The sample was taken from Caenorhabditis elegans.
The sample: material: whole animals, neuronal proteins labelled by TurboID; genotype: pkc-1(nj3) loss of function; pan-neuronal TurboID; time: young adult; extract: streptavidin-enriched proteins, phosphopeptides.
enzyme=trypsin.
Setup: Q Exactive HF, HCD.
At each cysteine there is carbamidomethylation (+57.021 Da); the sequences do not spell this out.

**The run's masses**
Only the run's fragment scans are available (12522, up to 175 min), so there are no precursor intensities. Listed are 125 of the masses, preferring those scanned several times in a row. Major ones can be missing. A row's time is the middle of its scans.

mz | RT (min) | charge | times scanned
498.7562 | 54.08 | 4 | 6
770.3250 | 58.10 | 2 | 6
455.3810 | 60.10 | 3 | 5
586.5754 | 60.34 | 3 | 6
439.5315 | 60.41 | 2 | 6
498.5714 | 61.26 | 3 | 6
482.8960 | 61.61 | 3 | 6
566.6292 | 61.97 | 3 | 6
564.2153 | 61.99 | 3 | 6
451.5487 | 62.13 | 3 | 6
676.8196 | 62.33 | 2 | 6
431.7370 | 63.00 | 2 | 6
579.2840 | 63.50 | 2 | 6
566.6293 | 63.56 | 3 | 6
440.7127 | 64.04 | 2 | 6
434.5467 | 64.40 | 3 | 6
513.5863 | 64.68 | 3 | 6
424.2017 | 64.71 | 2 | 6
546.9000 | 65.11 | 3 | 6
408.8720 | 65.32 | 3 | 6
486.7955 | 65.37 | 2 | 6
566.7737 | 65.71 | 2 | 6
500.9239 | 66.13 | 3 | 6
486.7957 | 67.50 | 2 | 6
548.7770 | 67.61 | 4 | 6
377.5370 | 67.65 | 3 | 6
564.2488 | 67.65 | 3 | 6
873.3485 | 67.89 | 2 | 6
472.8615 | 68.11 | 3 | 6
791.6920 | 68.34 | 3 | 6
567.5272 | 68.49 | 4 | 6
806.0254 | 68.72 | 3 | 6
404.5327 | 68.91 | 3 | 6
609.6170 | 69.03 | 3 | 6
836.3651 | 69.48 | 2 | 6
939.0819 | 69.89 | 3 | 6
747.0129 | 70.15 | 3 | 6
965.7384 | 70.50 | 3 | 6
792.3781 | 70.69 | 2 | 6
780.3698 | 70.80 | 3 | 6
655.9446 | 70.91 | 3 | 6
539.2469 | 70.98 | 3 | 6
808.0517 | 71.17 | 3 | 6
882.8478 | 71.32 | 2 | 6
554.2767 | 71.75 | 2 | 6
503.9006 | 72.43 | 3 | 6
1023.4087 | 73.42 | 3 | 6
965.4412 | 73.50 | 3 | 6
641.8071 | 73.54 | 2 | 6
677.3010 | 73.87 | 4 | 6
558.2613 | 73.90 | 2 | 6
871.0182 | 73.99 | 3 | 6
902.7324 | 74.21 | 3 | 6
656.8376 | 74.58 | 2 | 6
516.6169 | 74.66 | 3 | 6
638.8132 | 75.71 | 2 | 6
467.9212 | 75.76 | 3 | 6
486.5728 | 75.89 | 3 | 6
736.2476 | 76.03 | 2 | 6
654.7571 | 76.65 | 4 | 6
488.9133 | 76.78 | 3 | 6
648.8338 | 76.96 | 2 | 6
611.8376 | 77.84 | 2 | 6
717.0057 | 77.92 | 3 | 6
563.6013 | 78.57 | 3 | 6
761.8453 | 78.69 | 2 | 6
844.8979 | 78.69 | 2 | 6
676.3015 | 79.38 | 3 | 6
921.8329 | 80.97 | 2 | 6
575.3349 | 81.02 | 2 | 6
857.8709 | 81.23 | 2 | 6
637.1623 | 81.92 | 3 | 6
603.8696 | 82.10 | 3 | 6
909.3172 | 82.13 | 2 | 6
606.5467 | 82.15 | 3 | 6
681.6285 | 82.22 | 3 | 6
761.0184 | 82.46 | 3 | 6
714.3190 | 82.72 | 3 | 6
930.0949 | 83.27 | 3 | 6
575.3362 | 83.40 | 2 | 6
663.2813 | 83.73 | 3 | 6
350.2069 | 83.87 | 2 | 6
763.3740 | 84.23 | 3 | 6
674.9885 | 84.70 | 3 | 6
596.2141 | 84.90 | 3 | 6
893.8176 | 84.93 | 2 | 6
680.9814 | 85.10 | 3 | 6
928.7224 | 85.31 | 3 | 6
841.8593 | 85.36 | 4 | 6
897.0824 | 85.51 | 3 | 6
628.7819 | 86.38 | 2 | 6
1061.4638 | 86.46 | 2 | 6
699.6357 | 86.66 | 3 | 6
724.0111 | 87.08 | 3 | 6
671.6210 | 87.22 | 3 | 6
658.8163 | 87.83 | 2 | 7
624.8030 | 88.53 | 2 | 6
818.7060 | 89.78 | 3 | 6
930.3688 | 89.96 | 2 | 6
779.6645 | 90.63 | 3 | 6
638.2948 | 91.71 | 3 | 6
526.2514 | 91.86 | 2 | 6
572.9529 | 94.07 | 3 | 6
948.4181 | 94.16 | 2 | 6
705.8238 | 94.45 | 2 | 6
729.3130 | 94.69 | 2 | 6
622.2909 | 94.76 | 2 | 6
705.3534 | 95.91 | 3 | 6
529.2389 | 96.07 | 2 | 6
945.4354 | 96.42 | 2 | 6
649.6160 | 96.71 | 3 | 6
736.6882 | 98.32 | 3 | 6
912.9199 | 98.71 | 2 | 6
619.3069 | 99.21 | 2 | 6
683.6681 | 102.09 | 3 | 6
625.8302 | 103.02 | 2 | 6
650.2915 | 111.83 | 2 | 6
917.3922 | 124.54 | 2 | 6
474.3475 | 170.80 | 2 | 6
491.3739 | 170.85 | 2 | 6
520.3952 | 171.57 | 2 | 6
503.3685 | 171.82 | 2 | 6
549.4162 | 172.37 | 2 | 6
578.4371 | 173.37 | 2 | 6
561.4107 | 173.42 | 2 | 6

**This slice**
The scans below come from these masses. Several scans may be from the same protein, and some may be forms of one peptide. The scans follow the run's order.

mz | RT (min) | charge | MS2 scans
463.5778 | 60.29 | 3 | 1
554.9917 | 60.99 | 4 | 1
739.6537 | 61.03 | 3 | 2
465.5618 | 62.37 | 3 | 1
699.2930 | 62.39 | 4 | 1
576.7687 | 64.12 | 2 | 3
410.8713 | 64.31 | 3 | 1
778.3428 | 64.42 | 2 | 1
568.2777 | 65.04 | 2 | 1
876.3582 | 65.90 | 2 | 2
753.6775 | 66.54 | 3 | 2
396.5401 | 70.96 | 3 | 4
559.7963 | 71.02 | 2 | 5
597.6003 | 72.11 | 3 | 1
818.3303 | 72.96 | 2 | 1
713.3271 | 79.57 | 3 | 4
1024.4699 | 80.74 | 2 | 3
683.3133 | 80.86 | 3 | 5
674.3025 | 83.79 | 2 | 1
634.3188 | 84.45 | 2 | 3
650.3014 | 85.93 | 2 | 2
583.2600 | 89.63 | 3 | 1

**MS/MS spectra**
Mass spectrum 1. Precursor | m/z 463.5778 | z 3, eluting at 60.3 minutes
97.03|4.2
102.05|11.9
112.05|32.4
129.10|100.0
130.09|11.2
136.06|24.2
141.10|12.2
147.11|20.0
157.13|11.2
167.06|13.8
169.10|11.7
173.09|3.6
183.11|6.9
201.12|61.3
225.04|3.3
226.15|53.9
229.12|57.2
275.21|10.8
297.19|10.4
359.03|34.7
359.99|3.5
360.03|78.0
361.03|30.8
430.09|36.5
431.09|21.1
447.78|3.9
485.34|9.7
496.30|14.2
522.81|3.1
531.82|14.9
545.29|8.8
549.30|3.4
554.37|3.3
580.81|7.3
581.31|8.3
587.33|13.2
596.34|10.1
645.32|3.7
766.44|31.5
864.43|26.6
Possible peptides:
* VEAPKPDS[Phospho]PIKK (prob. 0.99)
Ion assignments:
97.03|4.2 (unassigned)
102.05|11.9 (Imm-E)
112.05|32.4 (unassigned)
129.10|100.0 (y1-H2O+)
130.09|11.2 (y1-NH3+)
136.06|24.2 (unassigned)
141.10|12.2 (unassigned)
147.11|20.0 (y1+)
157.13|11.2 (unassigned)
167.06|13.8 (unassigned)
169.10|11.7 (unassigned)
173.09|3.6 (unassigned)
183.11|6.9 (unassigned)
201.12|61.3 (a2+)
225.04|3.3 (unassigned)
226.15|53.9 (unassigned)
229.12|57.2 (b2+)
275.21|10.8 (y2+)
297.19|10.4 (internal-APK)
359.03|34.7 (unassigned)
359.99|3.5 (unassigned)
360.03|78.0 (unassigned)
361.03|30.8 (unassigned)
430.09|36.5 (unassigned)
431.09|21.1 (unassigned)
447.78|3.9 (y8-H3PO4++)
485.34|9.7 (y4+)
496.30|14.2 (y9-H3PO4++)
522.81|3.1 (unassigned)
531.82|14.9 (y10-H3PO4++)
545.29|8.8 (y9++)
549.30|3.4 (unassigned)
554.37|3.3 (y5-H3PO4+)
580.81|7.3 (y10++)
581.31|8.3 (y10++ isotope)
587.33|13.2 (unassigned)
596.34|10.1 (y11-H3PO4++)
645.32|3.7 (y11++)
766.44|31.5 (y7-H3PO4+)
864.43|26.6 (y7+)

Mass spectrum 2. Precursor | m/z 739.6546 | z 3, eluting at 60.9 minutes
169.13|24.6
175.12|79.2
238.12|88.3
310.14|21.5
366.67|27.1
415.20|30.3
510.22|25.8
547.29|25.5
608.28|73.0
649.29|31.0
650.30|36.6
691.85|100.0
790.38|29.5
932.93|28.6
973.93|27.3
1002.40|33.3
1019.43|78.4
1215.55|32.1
Possible peptides:
* ATT[Phospho]PEGHVEPVNDNEEKDR (prob. 0.65)
* AT[Phospho]TPEGHVEPVNDNEEKDR (prob. 0.20)
Ion assignments, taking the likeliest candidate:
169.13|24.6 (unassigned)
175.12|79.2 (y1+)
238.12|88.3 (unassigned)
310.14|21.5 (unassigned)
366.67|27.1 (unassigned)
415.20|30.3 (unassigned)
510.22|25.8 (y8++)
547.29|25.5 (y4+)
608.28|73.0 (y10++)
649.29|31.0 (internal-PEGHVE)
650.30|36.6 (unassigned)
691.85|100.0 (unassigned)
790.38|29.5 (y6+)
932.93|28.6 (unassigned)
973.93|27.3 (y17-H3PO4++)
1002.40|33.3 (b9+)
1019.43|78.4 (y8+)
1215.55|32.1 (y10+)

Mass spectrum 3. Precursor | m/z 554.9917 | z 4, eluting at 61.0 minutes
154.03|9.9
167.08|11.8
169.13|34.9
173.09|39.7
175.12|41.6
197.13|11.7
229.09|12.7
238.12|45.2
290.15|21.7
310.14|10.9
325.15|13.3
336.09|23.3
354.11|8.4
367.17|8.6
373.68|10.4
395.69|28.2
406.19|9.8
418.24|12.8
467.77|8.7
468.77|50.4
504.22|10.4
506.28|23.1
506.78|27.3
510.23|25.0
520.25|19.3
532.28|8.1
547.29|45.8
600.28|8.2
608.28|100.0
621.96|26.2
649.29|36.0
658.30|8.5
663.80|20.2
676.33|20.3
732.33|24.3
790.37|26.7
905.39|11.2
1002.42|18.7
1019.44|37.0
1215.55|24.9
Possible peptides:
* ATT[Phospho]PEGHVEPVNDNEEKDR (prob. 0.95)
Ion assignments:
154.03|9.9 (unassigned)
167.08|11.8 (unassigned)
169.13|34.9 (internal-PV-CO)
173.09|39.7 (b2+)
175.12|41.6 (y1+)
197.13|11.7 (internal-PV)
229.09|12.7 (unassigned)
238.12|45.2 (unassigned)
290.15|21.7 (y2+)
310.14|10.9 (unassigned)
325.15|13.3 (unassigned)
336.09|23.3 (b3-H2O+)
354.11|8.4 (b3+)
367.17|8.6 (unassigned)
373.68|10.4 (unassigned)
395.69|28.2 (y6++)
406.19|9.8 (unassigned)
418.24|12.8 (y3+)
467.77|8.7 (unassigned)
468.77|50.4 (unassigned)
504.22|10.4 (unassigned)
506.28|23.1 (unassigned)
506.78|27.3 (unassigned)
510.23|25.0 (y8++)
520.25|19.3 (internal-PEGHV)
532.28|8.1 (unassigned)
547.29|45.8 (y4+)
600.28|8.2 (unassigned)
608.28|100.0 (y10++)
621.96|26.2 (y16+++)
649.29|36.0 (internal-PEGHVE)
658.30|8.5 (unassigned)
663.80|20.2 (y11-H2O++)
676.33|20.3 (y5+)
732.33|24.3 (unassigned)
790.37|26.7 (y6+)
905.39|11.2 (y7+)
1002.42|18.7 (y8-NH3+)
1019.44|37.0 (y8+)
1215.55|24.9 (unassigned)

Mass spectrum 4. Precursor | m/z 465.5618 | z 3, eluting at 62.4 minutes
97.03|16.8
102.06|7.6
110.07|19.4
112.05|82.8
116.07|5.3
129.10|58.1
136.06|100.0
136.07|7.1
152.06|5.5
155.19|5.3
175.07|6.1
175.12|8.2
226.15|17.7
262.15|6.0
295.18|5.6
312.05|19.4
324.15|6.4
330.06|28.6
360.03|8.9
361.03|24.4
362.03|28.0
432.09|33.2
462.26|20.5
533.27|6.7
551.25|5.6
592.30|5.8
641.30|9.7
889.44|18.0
Possible peptides:
* IPKS[Phospho]PSNESLSR (prob. 0.85)
* anything else (prob. 0.15)
Ion assignments:
97.03|16.8 (unassigned)
102.06|7.6 (Imm-E)
110.07|19.4 (unassigned)
112.05|82.8 (unassigned)
116.07|5.3 (unassigned)
129.10|58.1 (unassigned)
136.06|100.0 (unassigned)
136.07|7.1 (unassigned)
152.06|5.5 (unassigned)
155.19|5.3 (unassigned)
175.07|6.1 (unassigned)
175.12|8.2 (y1+)
226.15|17.7 (unassigned)
262.15|6.0 (y2+)
295.18|5.6 (unassigned)
312.05|19.4 (unassigned)
324.15|6.4 (unassigned)
330.06|28.6 (unassigned)
360.03|8.9 (unassigned)
361.03|24.4 (unassigned)
362.03|28.0 (unassigned)
432.09|33.2 (unassigned)
462.26|20.5 (y4+)
533.27|6.7 (unassigned)
551.25|5.6 (unassigned)
592.30|5.8 (y11-H3PO4++)
641.30|9.7 (y11++)
889.44|18.0 (y8+)

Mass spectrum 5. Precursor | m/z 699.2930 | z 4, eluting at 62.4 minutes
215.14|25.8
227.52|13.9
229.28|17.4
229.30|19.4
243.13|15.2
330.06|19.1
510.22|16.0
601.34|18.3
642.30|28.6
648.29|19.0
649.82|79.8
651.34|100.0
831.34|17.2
Possible peptides:
* LEDKDDDQHSAVVVGENS[Phospho]EHSM[Oxidation]EK (prob. 0.40)
* LEDKDDDQHS[Phospho]AVVVGENSEHSM[Oxidation]EK (prob. 0.15)
* anything else (prob. 0.45)
Ion assignments, taking the likeliest candidate:
215.14|25.8 (a2+)
227.52|13.9 (unassigned)
229.28|17.4 (unassigned)
229.30|19.4 (unassigned)
243.13|15.2 (b2+)
330.06|19.1 (unassigned)
510.22|16.0 (y4+)
601.34|18.3 (unassigned)
642.30|28.6 (unassigned)
648.29|19.0 (unassigned)
649.82|79.8 (unassigned)
651.34|100.0 (unassigned)
831.34|17.2 (b7+)

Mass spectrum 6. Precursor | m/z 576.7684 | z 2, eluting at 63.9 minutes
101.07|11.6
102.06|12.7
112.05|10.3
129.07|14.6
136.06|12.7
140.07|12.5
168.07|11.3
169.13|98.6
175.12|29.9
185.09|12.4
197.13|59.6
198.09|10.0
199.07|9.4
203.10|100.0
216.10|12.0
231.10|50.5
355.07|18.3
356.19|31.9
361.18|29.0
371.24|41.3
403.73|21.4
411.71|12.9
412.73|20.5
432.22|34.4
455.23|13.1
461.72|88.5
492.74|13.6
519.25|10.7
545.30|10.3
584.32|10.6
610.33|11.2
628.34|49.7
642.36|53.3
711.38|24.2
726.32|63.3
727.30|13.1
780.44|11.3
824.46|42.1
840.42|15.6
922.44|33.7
Possible peptides:
* TEPVSTS[Phospho]PVR (prob. 0.65)
* TEPVS[Phospho]TSPVR (prob. 0.15)
* TEPVST[Phospho]SPVR (prob. 0.05)
Ion assignments, taking the likeliest candidate:
101.07|11.6 (unassigned)
102.06|12.7 (Imm-E)
112.05|10.3 (unassigned)
129.07|14.6 (unassigned)
136.06|12.7 (unassigned)
140.07|12.5 (unassigned)
168.07|11.3 (unassigned)
169.13|98.6 (internal-PV-CO)
175.12|29.9 (y1+)
185.09|12.4 (unassigned)
197.13|59.6 (internal-PV)
198.09|10.0 (unassigned)
199.07|9.4 (unassigned)
203.10|100.0 (a2+)
216.10|12.0 (unassigned)
231.10|50.5 (b2+)
355.07|18.3 (unassigned)
356.19|31.9 (unassigned)
361.18|29.0 (unassigned)
371.24|41.3 (y3+)
403.73|21.4 (unassigned)
411.71|12.9 (unassigned)
412.73|20.5 (y8-H3PO4++)
432.22|34.4 (unassigned)
455.23|13.1 (unassigned)
461.72|88.5 (y8++)
492.74|13.6 (unassigned)
519.25|10.7 (unassigned)
545.30|10.3 (unassigned)
584.32|10.6 (unassigned)
610.33|11.2 (unassigned)
628.34|49.7 (y6-H3PO4+)
642.36|53.3 (unassigned)
711.38|24.2 (unassigned)
726.32|63.3 (y6+)
727.30|13.1 (unassigned)
780.44|11.3 (unassigned)
824.46|42.1 (y8-H3PO4+)
840.42|15.6 (unassigned)
922.44|33.7 (y8+)

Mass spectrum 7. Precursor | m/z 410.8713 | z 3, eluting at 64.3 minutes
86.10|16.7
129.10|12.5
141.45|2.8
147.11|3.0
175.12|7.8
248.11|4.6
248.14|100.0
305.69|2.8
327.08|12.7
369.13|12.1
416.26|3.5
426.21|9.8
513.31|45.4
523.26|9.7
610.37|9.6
Possible peptides:
* REAS[Phospho]PPPGLAR (prob. 0.99)
Ion assignments:
86.10|16.7 (Imm-L/I)
129.10|12.5 (unassigned)
141.45|2.8 (unassigned)
147.11|3.0 (unassigned)
175.12|7.8 (y1+)
248.11|4.6 (unassigned)
248.14|100.0 (unassigned)
305.69|2.8 (y6++)
327.08|12.7 (unassigned)
369.13|12.1 (unassigned)
416.26|3.5 (y4+)
426.21|9.8 (b4-H3PO4+)
513.31|45.4 (y5+)
523.26|9.7 (b5-H3PO4+)
610.37|9.6 (y6+)

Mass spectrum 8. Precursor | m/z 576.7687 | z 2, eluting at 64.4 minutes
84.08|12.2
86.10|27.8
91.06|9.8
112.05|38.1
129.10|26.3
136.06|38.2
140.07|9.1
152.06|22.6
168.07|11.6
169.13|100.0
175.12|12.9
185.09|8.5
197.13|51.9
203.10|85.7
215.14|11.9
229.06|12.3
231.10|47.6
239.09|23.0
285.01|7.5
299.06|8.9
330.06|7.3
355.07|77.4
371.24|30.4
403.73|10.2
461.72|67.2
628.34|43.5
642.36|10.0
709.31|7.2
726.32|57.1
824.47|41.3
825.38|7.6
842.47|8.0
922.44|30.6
Possible peptides:
* TEPVSTS[Phospho]PVR (prob. 0.75)
* TEPVS[Phospho]TSPVR (prob. 0.15)
* TEPVST[Phospho]SPVR (prob. 0.10)
Ion assignments, taking the likeliest candidate:
84.08|12.2 (unassigned)
86.10|27.8 (unassigned)
91.06|9.8 (unassigned)
112.05|38.1 (unassigned)
129.10|26.3 (unassigned)
136.06|38.2 (unassigned)
140.07|9.1 (unassigned)
152.06|22.6 (unassigned)
168.07|11.6 (unassigned)
169.13|100.0 (internal-PV-CO)
175.12|12.9 (y1+)
185.09|8.5 (unassigned)
197.13|51.9 (internal-PV)
203.10|85.7 (a2+)
215.14|11.9 (unassigned)
229.06|12.3 (unassigned)
231.10|47.6 (b2+)
239.09|23.0 (unassigned)
285.01|7.5 (unassigned)
299.06|8.9 (unassigned)
330.06|7.3 (unassigned)
355.07|77.4 (unassigned)
371.24|30.4 (y3+)
403.73|10.2 (unassigned)
461.72|67.2 (y8++)
628.34|43.5 (y6-H3PO4+)
642.36|10.0 (unassigned)
709.31|7.2 (unassigned)
726.32|57.1 (y6+)
824.47|41.3 (y8-H3PO4+)
825.38|7.6 (y7+)
842.47|8.0 (unassigned)
922.44|30.6 (y8+)

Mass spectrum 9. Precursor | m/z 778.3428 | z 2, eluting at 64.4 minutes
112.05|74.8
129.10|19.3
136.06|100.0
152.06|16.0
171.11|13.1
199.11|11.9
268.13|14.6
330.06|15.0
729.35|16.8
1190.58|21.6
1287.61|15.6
Possible peptides:
* TPS[Phospho]TGSESLQNQAR (prob. 0.50)
* T[Phospho]PSTGSESLQNQAR (prob. 0.05)
* anything else (prob. 0.45)
Ion assignments, taking the likeliest candidate:
112.05|74.8 (unassigned)
129.10|19.3 (unassigned)
136.06|100.0 (unassigned)
152.06|16.0 (unassigned)
171.11|13.1 (a2+)
199.11|11.9 (b2+)
268.13|14.6 (b3-H3PO4+)
330.06|15.0 (unassigned)
729.35|16.8 (precursor-H3PO4++)
1190.58|21.6 (y11+)
1287.61|15.6 (unassigned)

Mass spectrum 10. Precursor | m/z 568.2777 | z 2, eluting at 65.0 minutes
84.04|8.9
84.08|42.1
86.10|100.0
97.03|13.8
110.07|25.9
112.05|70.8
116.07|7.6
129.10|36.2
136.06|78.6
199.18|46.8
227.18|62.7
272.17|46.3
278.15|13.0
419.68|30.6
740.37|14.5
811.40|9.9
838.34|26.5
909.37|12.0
Possible peptides:
* ILAPTSNS[Phospho]PR (prob. 0.75)
* ILAPTS[Phospho]NSPR (prob. 0.10)
* ILAPT[Phospho]SNSPR (prob. 0.05)
Ion assignments, taking the likeliest candidate:
84.04|8.9 (unassigned)
84.08|42.1 (unassigned)
86.10|100.0 (Imm-L/I)
97.03|13.8 (unassigned)
110.07|25.9 (unassigned)
112.05|70.8 (unassigned)
116.07|7.6 (unassigned)
129.10|36.2 (unassigned)
136.06|78.6 (unassigned)
199.18|46.8 (a2+)
227.18|62.7 (b2+)
272.17|46.3 (y2+)
278.15|13.0 (unassigned)
419.68|30.6 (y7++)
740.37|14.5 (y7-H3PO4+)
811.40|9.9 (y8-H3PO4+)
838.34|26.5 (y7+)
909.37|12.0 (y8+)

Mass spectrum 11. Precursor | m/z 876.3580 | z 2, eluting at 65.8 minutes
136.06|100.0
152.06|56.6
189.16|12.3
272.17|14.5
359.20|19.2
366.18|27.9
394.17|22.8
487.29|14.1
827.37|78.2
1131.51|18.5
Possible peptides:
* [Gln->pyro-Glu]-QNS[Phospho]VEQEEEEKSPR (prob. 0.85)
* anything else (prob. 0.15)
Ion assignments:
136.06|100.0 (unassigned)
152.06|56.6 (unassigned)
189.16|12.3 (unassigned)
272.17|14.5 (y2+)
359.20|19.2 (y3+)
366.18|27.9 (unassigned)
394.17|22.8 (b4-H3PO4+)
487.29|14.1 (y4+)
827.37|78.2 (precursor-H3PO4++)
1131.51|18.5 (y9+)

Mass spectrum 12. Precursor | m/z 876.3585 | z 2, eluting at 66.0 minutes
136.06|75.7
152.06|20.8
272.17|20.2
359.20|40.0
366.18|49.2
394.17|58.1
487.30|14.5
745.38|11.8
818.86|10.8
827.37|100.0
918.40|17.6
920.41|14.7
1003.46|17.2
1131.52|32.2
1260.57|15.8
The same precursor as scan 11 and at about the same time. The peaks in common include scan 11's y2+, y3+, y4+ and y9+.
Possible peptides:
* [Gln->pyro-Glu]-QNS[Phospho]VEQEEEEKSPR (prob. 0.99)
Ion assignments:
136.06|75.7 (unassigned)
152.06|20.8 (unassigned)
272.17|20.2 (y2+)
359.20|40.0 (y3+)
366.18|49.2 (unassigned)
394.17|58.1 (b4-H3PO4+)
487.30|14.5 (y4+)
745.38|11.8 (y6+)
818.86|10.8 (unassigned)
827.37|100.0 (precursor-H3PO4++)
918.40|17.6 (unassigned)
920.41|14.7 (unassigned)
1003.46|17.2 (y8+)
1131.52|32.2 (y9+)
1260.57|15.8 (y10+)

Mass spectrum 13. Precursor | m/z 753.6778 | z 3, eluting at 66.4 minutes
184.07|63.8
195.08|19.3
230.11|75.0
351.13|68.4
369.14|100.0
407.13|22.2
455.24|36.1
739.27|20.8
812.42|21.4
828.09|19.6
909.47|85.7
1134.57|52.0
Possible peptides:
* TQES[Phospho]QVDEKPGAPPAPEAAEK (prob. 0.60)
* anything else (prob. 0.40)
Ion assignments:
184.07|63.8 (unassigned)
195.08|19.3 (unassigned)
230.11|75.0 (b2+)
351.13|68.4 (unassigned)
369.14|100.0 (unassigned)
407.13|22.2 (unassigned)
455.24|36.1 (y9++)
739.27|20.8 (unassigned)
812.42|21.4 (y8+)
828.09|19.6 (unassigned)
909.47|85.7 (y9+)
1134.57|52.0 (y12+)

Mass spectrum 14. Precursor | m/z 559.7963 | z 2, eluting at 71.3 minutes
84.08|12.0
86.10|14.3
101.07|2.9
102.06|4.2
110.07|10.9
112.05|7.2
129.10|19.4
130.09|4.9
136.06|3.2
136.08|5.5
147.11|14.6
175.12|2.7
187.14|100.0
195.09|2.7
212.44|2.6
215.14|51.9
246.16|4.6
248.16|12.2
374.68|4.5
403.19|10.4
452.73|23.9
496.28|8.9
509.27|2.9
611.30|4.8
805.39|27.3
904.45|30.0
Possible peptides: not identified

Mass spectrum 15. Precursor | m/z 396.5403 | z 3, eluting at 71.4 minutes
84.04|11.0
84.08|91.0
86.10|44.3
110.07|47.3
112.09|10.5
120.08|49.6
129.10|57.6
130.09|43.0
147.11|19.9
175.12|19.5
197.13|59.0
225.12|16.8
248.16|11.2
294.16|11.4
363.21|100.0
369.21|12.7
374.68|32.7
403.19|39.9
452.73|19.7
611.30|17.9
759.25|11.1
Possible peptides: none found

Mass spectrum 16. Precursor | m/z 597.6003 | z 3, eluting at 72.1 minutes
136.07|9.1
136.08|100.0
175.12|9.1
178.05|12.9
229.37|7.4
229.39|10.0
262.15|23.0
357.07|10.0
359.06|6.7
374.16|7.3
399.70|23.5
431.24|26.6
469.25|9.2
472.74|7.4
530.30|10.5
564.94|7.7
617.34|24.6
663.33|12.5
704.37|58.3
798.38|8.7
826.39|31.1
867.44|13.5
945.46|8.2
Possible peptides:
* DRPPS[Phospho]AGYYSSVQQR (prob. 0.99)
Ion assignments:
136.07|9.1 (unassigned)
136.08|100.0 (Imm-Y)
175.12|9.1 (y1+)
178.05|12.9 (unassigned)
229.37|7.4 (unassigned)
229.39|10.0 (unassigned)
262.15|23.0 (unassigned)
357.07|10.0 (unassigned)
359.06|6.7 (unassigned)
374.16|7.3 (unassigned)
399.70|23.5 (unassigned)
431.24|26.6 (y3+)
469.25|9.2 (unassigned)
472.74|7.4 (unassigned)
530.30|10.5 (y4+)
564.94|7.7 (precursor-H3PO4+++)
617.34|24.6 (y5+)
663.33|12.5 (b7-H3PO4+)
704.37|58.3 (y6+)
798.38|8.7 (unassigned)
826.39|31.1 (b8-H3PO4+)
867.44|13.5 (y7+)
945.46|8.2 (unassigned)

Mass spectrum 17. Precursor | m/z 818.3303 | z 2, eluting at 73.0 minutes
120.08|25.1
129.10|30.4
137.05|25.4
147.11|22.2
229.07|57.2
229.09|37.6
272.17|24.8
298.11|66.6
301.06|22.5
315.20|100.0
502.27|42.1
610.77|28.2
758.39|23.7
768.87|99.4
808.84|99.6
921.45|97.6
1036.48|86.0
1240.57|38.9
Possible peptides:
* NNS[Phospho]GFDYQQAQGAR (prob. 0.90)
Ion assignments:
120.08|25.1 (Imm-F)
129.10|30.4 (unassigned)
137.05|25.4 (unassigned)
147.11|22.2 (unassigned)
229.07|57.2 (unassigned)
229.09|37.6 (b2+)
272.17|24.8 (unassigned)
298.11|66.6 (b3-H3PO4+)
301.06|22.5 (unassigned)
315.20|100.0 (unassigned)
502.27|42.1 (y5+)
610.77|28.2 (unassigned)
758.39|23.7 (y7+)
768.87|99.4 (unassigned)
808.84|99.6 (unassigned)
921.45|97.6 (y8+)
1036.48|86.0 (y9+)
1240.57|38.9 (y11+)

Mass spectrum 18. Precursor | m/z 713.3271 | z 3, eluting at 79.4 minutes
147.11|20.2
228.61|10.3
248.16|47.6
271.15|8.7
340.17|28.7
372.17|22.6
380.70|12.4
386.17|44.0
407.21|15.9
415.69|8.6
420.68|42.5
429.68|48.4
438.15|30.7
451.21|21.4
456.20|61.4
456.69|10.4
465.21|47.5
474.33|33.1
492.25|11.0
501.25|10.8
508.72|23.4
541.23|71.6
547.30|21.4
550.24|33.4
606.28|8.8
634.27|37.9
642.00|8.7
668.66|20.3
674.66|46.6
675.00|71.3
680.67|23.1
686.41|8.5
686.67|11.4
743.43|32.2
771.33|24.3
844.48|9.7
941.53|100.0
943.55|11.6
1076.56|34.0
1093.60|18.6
Possible peptides:
* NRS[Phospho]PVHSAST[Phospho]PTGPDLLTK (prob. 0.95)
Ion assignments:
147.11|20.2 (y1+)
228.61|10.3 (unassigned)
248.16|47.6 (y2+)
271.15|8.7 (b2+)
340.17|28.7 (b3-H3PO4+)
372.17|22.6 (unassigned)
380.70|12.4 (b7-H3PO4++)
386.17|44.0 (b6++)
407.21|15.9 (unassigned)
415.69|8.6 (unassigned)
420.68|42.5 (b7-H2O++)
429.68|48.4 (b7++)
438.15|30.7 (b3+)
451.21|21.4 (unassigned)
456.20|61.4 (b8-H2O++)
456.69|10.4 (b8-NH3++)
465.21|47.5 (b8++)
474.33|33.1 (y4+)
492.25|11.0 (unassigned)
501.25|10.8 (unassigned)
508.72|23.4 (b9++)
541.23|71.6 (unassigned)
547.30|21.4 (unassigned)
550.24|33.4 (b10-H3PO4++)
606.28|8.8 (a5+)
634.27|37.9 (b5+)
642.00|8.7 (unassigned)
668.66|20.3 (unassigned)
674.66|46.6 (unassigned)
675.00|71.3 (unassigned)
680.67|23.1 (precursor-H3PO4+++)
686.41|8.5 (y6+)
686.67|11.4 (unassigned)
743.43|32.2 (y7+)
771.33|24.3 (b6+)
844.48|9.7 (y8+)
941.53|100.0 (y9+)
943.55|11.6 (unassigned)
1076.56|34.0 (unassigned)
1093.60|18.6 (unassigned)

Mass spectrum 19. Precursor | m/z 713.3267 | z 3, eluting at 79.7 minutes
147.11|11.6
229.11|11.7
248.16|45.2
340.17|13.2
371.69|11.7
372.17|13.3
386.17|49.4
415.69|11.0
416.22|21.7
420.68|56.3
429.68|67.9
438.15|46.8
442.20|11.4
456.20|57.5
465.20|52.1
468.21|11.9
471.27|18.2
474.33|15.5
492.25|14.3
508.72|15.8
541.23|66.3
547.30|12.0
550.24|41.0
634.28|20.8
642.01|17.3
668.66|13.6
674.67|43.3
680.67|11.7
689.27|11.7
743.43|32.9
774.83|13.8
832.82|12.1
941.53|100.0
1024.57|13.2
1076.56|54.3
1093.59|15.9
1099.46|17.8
The same precursor as scan 18 and at about the same time. Shared peaks include that scan's b7++, b8++, b9++, y1+, y2+, y4+, y7+ and y9+.
Possible peptides:
* NRS[Phospho]PVHSAST[Phospho]PTGPDLLTK (prob. 0.90)
Ion assignments:
147.11|11.6 (y1+)
229.11|11.7 (unassigned)
248.16|45.2 (y2+)
340.17|13.2 (b3-H3PO4+)
371.69|11.7 (unassigned)
372.17|13.3 (unassigned)
386.17|49.4 (b6++)
415.69|11.0 (unassigned)
416.22|21.7 (b8-H3PO4++)
420.68|56.3 (b7-H2O++)
429.68|67.9 (b7++)
438.15|46.8 (b3+)
442.20|11.4 (unassigned)
456.20|57.5 (b8-H2O++)
465.20|52.1 (b8++)
468.21|11.9 (internal-PTGPD)
471.27|18.2 (y9++)
474.33|15.5 (y4+)
492.25|14.3 (unassigned)
508.72|15.8 (b9++)
541.23|66.3 (unassigned)
547.30|12.0 (unassigned)
550.24|41.0 (b10-H3PO4++)
634.28|20.8 (b5+)
642.01|17.3 (unassigned)
668.66|13.6 (unassigned)
674.67|43.3 (unassigned)
680.67|11.7 (precursor-H3PO4+++)
689.27|11.7 (b12-H2O++)
743.43|32.9 (y7+)
774.83|13.8 (unassigned)
832.82|12.1 (b15++)
941.53|100.0 (y9+)
1024.57|13.2 (y10-H3PO4+)
1076.56|54.3 (unassigned)
1093.59|15.9 (unassigned)
1099.46|17.8 (b10-H3PO4+)

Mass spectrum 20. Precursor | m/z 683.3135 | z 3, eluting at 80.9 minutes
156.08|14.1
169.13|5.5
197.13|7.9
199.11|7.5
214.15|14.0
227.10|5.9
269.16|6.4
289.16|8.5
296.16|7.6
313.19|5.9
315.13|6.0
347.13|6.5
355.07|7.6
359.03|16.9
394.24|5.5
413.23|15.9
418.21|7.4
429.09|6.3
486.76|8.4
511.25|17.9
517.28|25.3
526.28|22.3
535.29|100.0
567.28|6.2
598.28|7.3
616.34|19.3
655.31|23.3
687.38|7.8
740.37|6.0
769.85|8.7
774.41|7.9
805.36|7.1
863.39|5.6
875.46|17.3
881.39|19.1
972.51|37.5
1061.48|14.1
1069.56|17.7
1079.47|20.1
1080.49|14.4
Possible peptides:
* SSAS[Phospho]PVSGPEPPTSAVVENR (prob. 0.55)
* S[Phospho]SASPVSGPEPPTSAVVENR (prob. 0.25)
* SS[Phospho]ASPVSGPEPPTSAVVENR (prob. 0.10)
Ion assignments, taking the likeliest candidate:
156.08|14.1 (unassigned)
169.13|5.5 (internal-PV-CO)
197.13|7.9 (internal-PV)
199.11|7.5 (internal-PT)
214.15|14.0 (unassigned)
227.10|5.9 (internal-PE)
269.16|6.4 (unassigned)
289.16|8.5 (y2+)
296.16|7.6 (internal-PPT)
313.19|5.9 (unassigned)
315.13|6.0 (b4-H3PO4+)
347.13|6.5 (unassigned)
355.07|7.6 (unassigned)
359.03|16.9 (unassigned)
394.24|5.5 (unassigned)
413.23|15.9 (unassigned)
418.21|7.4 (y3+)
429.09|6.3 (unassigned)
486.76|8.4 (y9++)
511.25|17.9 (b6-H3PO4+)
517.28|25.3 (y4+)
526.28|22.3 (y10-H2O++)
535.29|100.0 (y10++)
567.28|6.2 (internal-PVSGPE)
598.28|7.3 (b7-H3PO4+)
616.34|19.3 (y5+)
655.31|23.3 (b8-H3PO4+)
687.38|7.8 (y6+)
740.37|6.0 (unassigned)
769.85|8.7 (unassigned)
774.41|7.9 (y7+)
805.36|7.1 (unassigned)
863.39|5.6 (unassigned)
875.46|17.3 (y8+)
881.39|19.1 (b10-H3PO4+)
972.51|37.5 (y9+)
1061.48|14.1 (unassigned)
1069.56|17.7 (y10+)
1079.47|20.1 (unassigned)
1080.49|14.4 (unassigned)

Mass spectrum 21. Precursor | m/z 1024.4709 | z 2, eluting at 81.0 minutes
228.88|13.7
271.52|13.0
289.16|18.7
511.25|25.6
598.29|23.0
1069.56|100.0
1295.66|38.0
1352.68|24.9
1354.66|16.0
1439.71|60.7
Possible peptides:
* SSAS[Phospho]PVSGPEPPTSAVVENR (prob. 0.65)
* S[Phospho]SASPVSGPEPPTSAVVENR (prob. 0.10)
* SS[Phospho]ASPVSGPEPPTSAVVENR (prob. 0.10)
Ion assignments, taking the likeliest candidate:
228.88|13.7 (unassigned)
271.52|13.0 (unassigned)
289.16|18.7 (y2+)
511.25|25.6 (b6-H3PO4+)
598.29|23.0 (b7-H3PO4+)
1069.56|100.0 (y10+)
1295.66|38.0 (y12+)
1352.68|24.9 (y13+)
1354.66|16.0 (unassigned)
1439.71|60.7 (y14+)

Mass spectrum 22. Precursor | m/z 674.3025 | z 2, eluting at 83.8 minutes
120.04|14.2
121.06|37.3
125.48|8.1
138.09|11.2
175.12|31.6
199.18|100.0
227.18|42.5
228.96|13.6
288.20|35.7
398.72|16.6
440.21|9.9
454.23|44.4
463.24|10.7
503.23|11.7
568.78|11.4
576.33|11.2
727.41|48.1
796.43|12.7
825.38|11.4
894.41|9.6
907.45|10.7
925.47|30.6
Possible peptides:
* LLES[Phospho]PS[Phospho]TATLR (prob. 0.40)
* LLES[Phospho]PSTAT[Phospho]LR (prob. 0.30)
* LLES[Phospho]PST[Phospho]ATLR (prob. 0.25)
Ion assignments, taking the likeliest candidate:
120.04|14.2 (unassigned)
121.06|37.3 (unassigned)
125.48|8.1 (unassigned)
138.09|11.2 (unassigned)
175.12|31.6 (y1+)
199.18|100.0 (a2+)
227.18|42.5 (b2+)
228.96|13.6 (unassigned)
288.20|35.7 (y2+)
398.72|16.6 (unassigned)
440.21|9.9 (unassigned)
454.23|44.4 (unassigned)
463.24|10.7 (unassigned)
503.23|11.7 (unassigned)
568.78|11.4 (y10-H3PO4++)
576.33|11.2 (unassigned)
727.41|48.1 (y7-H3PO4+)
796.43|12.7 (unassigned)
825.38|11.4 (y7+)
894.41|9.6 (y8-H3PO4+)
907.45|10.7 (unassigned)
925.47|30.6 (unassigned)

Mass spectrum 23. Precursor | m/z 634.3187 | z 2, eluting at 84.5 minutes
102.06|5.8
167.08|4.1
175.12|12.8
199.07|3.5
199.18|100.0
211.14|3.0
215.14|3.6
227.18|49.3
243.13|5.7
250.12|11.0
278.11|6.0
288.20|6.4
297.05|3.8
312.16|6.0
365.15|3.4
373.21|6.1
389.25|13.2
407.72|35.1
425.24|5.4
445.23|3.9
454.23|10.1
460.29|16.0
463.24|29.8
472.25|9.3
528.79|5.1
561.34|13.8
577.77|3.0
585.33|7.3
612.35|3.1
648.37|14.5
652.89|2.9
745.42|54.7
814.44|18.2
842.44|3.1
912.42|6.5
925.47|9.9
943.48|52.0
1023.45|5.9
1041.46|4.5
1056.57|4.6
Possible peptides:
* LLES[Phospho]PSTATLR (prob. 0.99)
Ion assignments:
102.06|5.8 (Imm-E)
167.08|4.1 (unassigned)
175.12|12.8 (y1+)
199.07|3.5 (unassigned)
199.18|100.0 (a2+)
211.14|3.0 (unassigned)
215.14|3.6 (internal-TL)
227.18|49.3 (b2+)
243.13|5.7 (internal-LE)
250.12|11.0 (unassigned)
278.11|6.0 (unassigned)
288.20|6.4 (y2+)
297.05|3.8 (internal-ES[Phospho])
312.16|6.0 (unassigned)
365.15|3.4 (unassigned)
373.21|6.1 (y7++)
389.25|13.2 (y3+)
407.72|35.1 (y8-H3PO4++)
425.24|5.4 (b4-H3PO4+)
445.23|3.9 (unassigned)
454.23|10.1 (unassigned)
460.29|16.0 (y4+)
463.24|29.8 (unassigned)
472.25|9.3 (y9-H3PO4++)
528.79|5.1 (y10-H3PO4++)
561.34|13.8 (y5+)
577.77|3.0 (y10++)
585.33|7.3 (precursor-H3PO4++)
612.35|3.1 (unassigned)
648.37|14.5 (y6+)
652.89|2.9 (unassigned)
745.42|54.7 (y7+)
814.44|18.2 (y8-H3PO4+)
842.44|3.1 (unassigned)
912.42|6.5 (y8+)
925.47|9.9 (unassigned)
943.48|52.0 (y9-H3PO4+)
1023.45|5.9 (y9-H2O+)
1041.46|4.5 (y9+)
1056.57|4.6 (y10-H3PO4+)

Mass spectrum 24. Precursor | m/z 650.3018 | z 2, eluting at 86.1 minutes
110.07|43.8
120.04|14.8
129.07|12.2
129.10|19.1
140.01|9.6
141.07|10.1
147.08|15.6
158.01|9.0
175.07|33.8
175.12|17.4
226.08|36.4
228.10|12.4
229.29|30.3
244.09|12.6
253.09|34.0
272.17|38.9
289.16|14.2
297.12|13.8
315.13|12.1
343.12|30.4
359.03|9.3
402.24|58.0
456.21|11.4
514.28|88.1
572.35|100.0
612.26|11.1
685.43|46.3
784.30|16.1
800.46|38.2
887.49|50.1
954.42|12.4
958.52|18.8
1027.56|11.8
Possible peptides:
* SSS[Phospho]ASDLGIINR (prob. 0.98)
Ion assignments:
110.07|43.8 (unassigned)
120.04|14.8 (unassigned)
129.07|12.2 (unassigned)
129.10|19.1 (unassigned)
140.01|9.6 (unassigned)
141.07|10.1 (unassigned)
147.08|15.6 (a2+)
158.01|9.0 (unassigned)
175.07|33.8 (b2+)
175.12|17.4 (y1+)
226.08|36.4 (unassigned)
228.10|12.4 (unassigned)
229.29|30.3 (unassigned)
244.09|12.6 (b3-H3PO4+)
253.09|34.0 (unassigned)
272.17|38.9 (unassigned)
289.16|14.2 (y2+)
297.12|13.8 (unassigned)
315.13|12.1 (b4-H3PO4+)
343.12|30.4 (unassigned)
359.03|9.3 (unassigned)
402.24|58.0 (y3+)
456.21|11.4 (unassigned)
514.28|88.1 (y10-H3PO4++)
572.35|100.0 (y5+)
612.26|11.1 (unassigned)
685.43|46.3 (y6+)
784.30|16.1 (unassigned)
800.46|38.2 (y7+)
887.49|50.1 (y8+)
954.42|12.4 (unassigned)
958.52|18.8 (y9+)
1027.56|11.8 (y10-H3PO4+)

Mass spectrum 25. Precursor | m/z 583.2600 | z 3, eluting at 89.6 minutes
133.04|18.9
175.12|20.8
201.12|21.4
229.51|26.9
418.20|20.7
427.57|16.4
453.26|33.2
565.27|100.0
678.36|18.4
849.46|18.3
Possible peptides:
* RNT[Phospho]VSEDTSLFQDR (prob. 0.60)
* RNTVS[Phospho]EDTSLFQDR (prob. 0.15)
* RNTVSEDT[Phospho]SLFQDR (prob. 0.05)
* RNTVSEDTS[Phospho]LFQDR (prob. 0.05)
Ion assignments, taking the likeliest candidate:
133.04|18.9 (unassigned)
175.12|20.8 (y1+)
201.12|21.4 (internal-SL)
229.51|26.9 (unassigned)
418.20|20.7 (y3+)
427.57|16.4 (unassigned)
453.26|33.2 (b4-H3PO4+)
565.27|100.0 (y4+)
678.36|18.4 (y5+)
849.46|18.3 (unassigned)

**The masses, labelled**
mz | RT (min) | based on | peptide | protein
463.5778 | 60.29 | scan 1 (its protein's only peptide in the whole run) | VEAPKPDS[Phospho]PIKK | lin-25 (rests on one peptide)
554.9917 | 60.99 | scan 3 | ATT[Phospho]PEGHVEPVNDNEEKDR | fln-2
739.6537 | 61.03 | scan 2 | ATT[Phospho]PEGHVEPVNDNEEKDR (site uncertain) | fln-2
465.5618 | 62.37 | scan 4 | IPKS[Phospho]PSNESLSR | mbk-2
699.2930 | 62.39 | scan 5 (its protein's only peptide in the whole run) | LEDKDDDQHSAVVVGENS[Phospho]EHSM[Oxidation]EK (only a guess) | mrp-5, if the peptide is right (rests on one peptide)
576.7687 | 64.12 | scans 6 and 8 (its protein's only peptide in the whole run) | TEPVSTS[Phospho]PVR (site uncertain) | C2H2-type domain-containing protein (P90792) (rests on one peptide)
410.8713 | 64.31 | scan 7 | REAS[Phospho]PPPGLAR | ntl-4
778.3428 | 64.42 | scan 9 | TPS[Phospho]TGSESLQNQAR (uncertain) | mpz-1, if the peptide is right
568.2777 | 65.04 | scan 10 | ILAPTSNS[Phospho]PR (site uncertain) | ntl-4
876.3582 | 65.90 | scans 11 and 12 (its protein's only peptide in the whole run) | [Gln->pyro-Glu]-QNS[Phospho]VEQEEEEKSPR | anoh-2 (rests on one peptide)
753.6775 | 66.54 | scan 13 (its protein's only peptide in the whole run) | TQES[Phospho]QVDEKPGAPPAPEAAEK (uncertain) | pgp-9, if the peptide is right (rests on one peptide)
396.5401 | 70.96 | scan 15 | unlabelled | -
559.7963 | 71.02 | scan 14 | unlabelled | -
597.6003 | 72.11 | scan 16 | DRPPS[Phospho]AGYYSSVQQR | fln-2
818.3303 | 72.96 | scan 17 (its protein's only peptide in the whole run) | NNS[Phospho]GFDYQQAQGAR | sqd-1 (rests on one peptide)
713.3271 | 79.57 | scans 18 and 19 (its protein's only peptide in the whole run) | NRS[Phospho]PVHSAST[Phospho]PTGPDLLTK | tbc-11 (rests on one peptide)
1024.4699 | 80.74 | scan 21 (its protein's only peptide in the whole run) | SSAS[Phospho]PVSGPEPPTSAVVENR (site uncertain) | bet-2 (rests on one peptide)
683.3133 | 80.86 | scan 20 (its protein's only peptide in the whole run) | SSAS[Phospho]PVSGPEPPTSAVVENR (site uncertain) | bet-2 (rests on one peptide)
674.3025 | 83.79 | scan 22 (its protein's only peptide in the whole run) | LLES[Phospho]PS[Phospho]TATLR (site uncertain) | arrd-25 (rests on one peptide)
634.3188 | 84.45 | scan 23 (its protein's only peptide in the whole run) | LLES[Phospho]PSTATLR | arrd-25 (rests on one peptide)
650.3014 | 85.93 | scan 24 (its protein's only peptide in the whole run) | SSS[Phospho]ASDLGIINR | acl-5 (rests on one peptide)
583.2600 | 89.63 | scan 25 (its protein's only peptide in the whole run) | RNT[Phospho]VSEDTSLFQDR (site uncertain) | slc-36.1 (rests on one peptide)

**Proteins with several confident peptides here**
- Scans 2, 3 and 16: 2 peptides of Calponin-homology (CH) domain-containing protein (fln-2, D0VWL6). These scans cover residues 1432-1446 and 1515-1533 of its 3611 residues.
- Scans 7 and 10: 2 peptides of CCR4-NOT transcription complex subunit 4 (ntl-4, W6RTE4). These scans cover residues 264-273 and 467-477 of its 798 residues.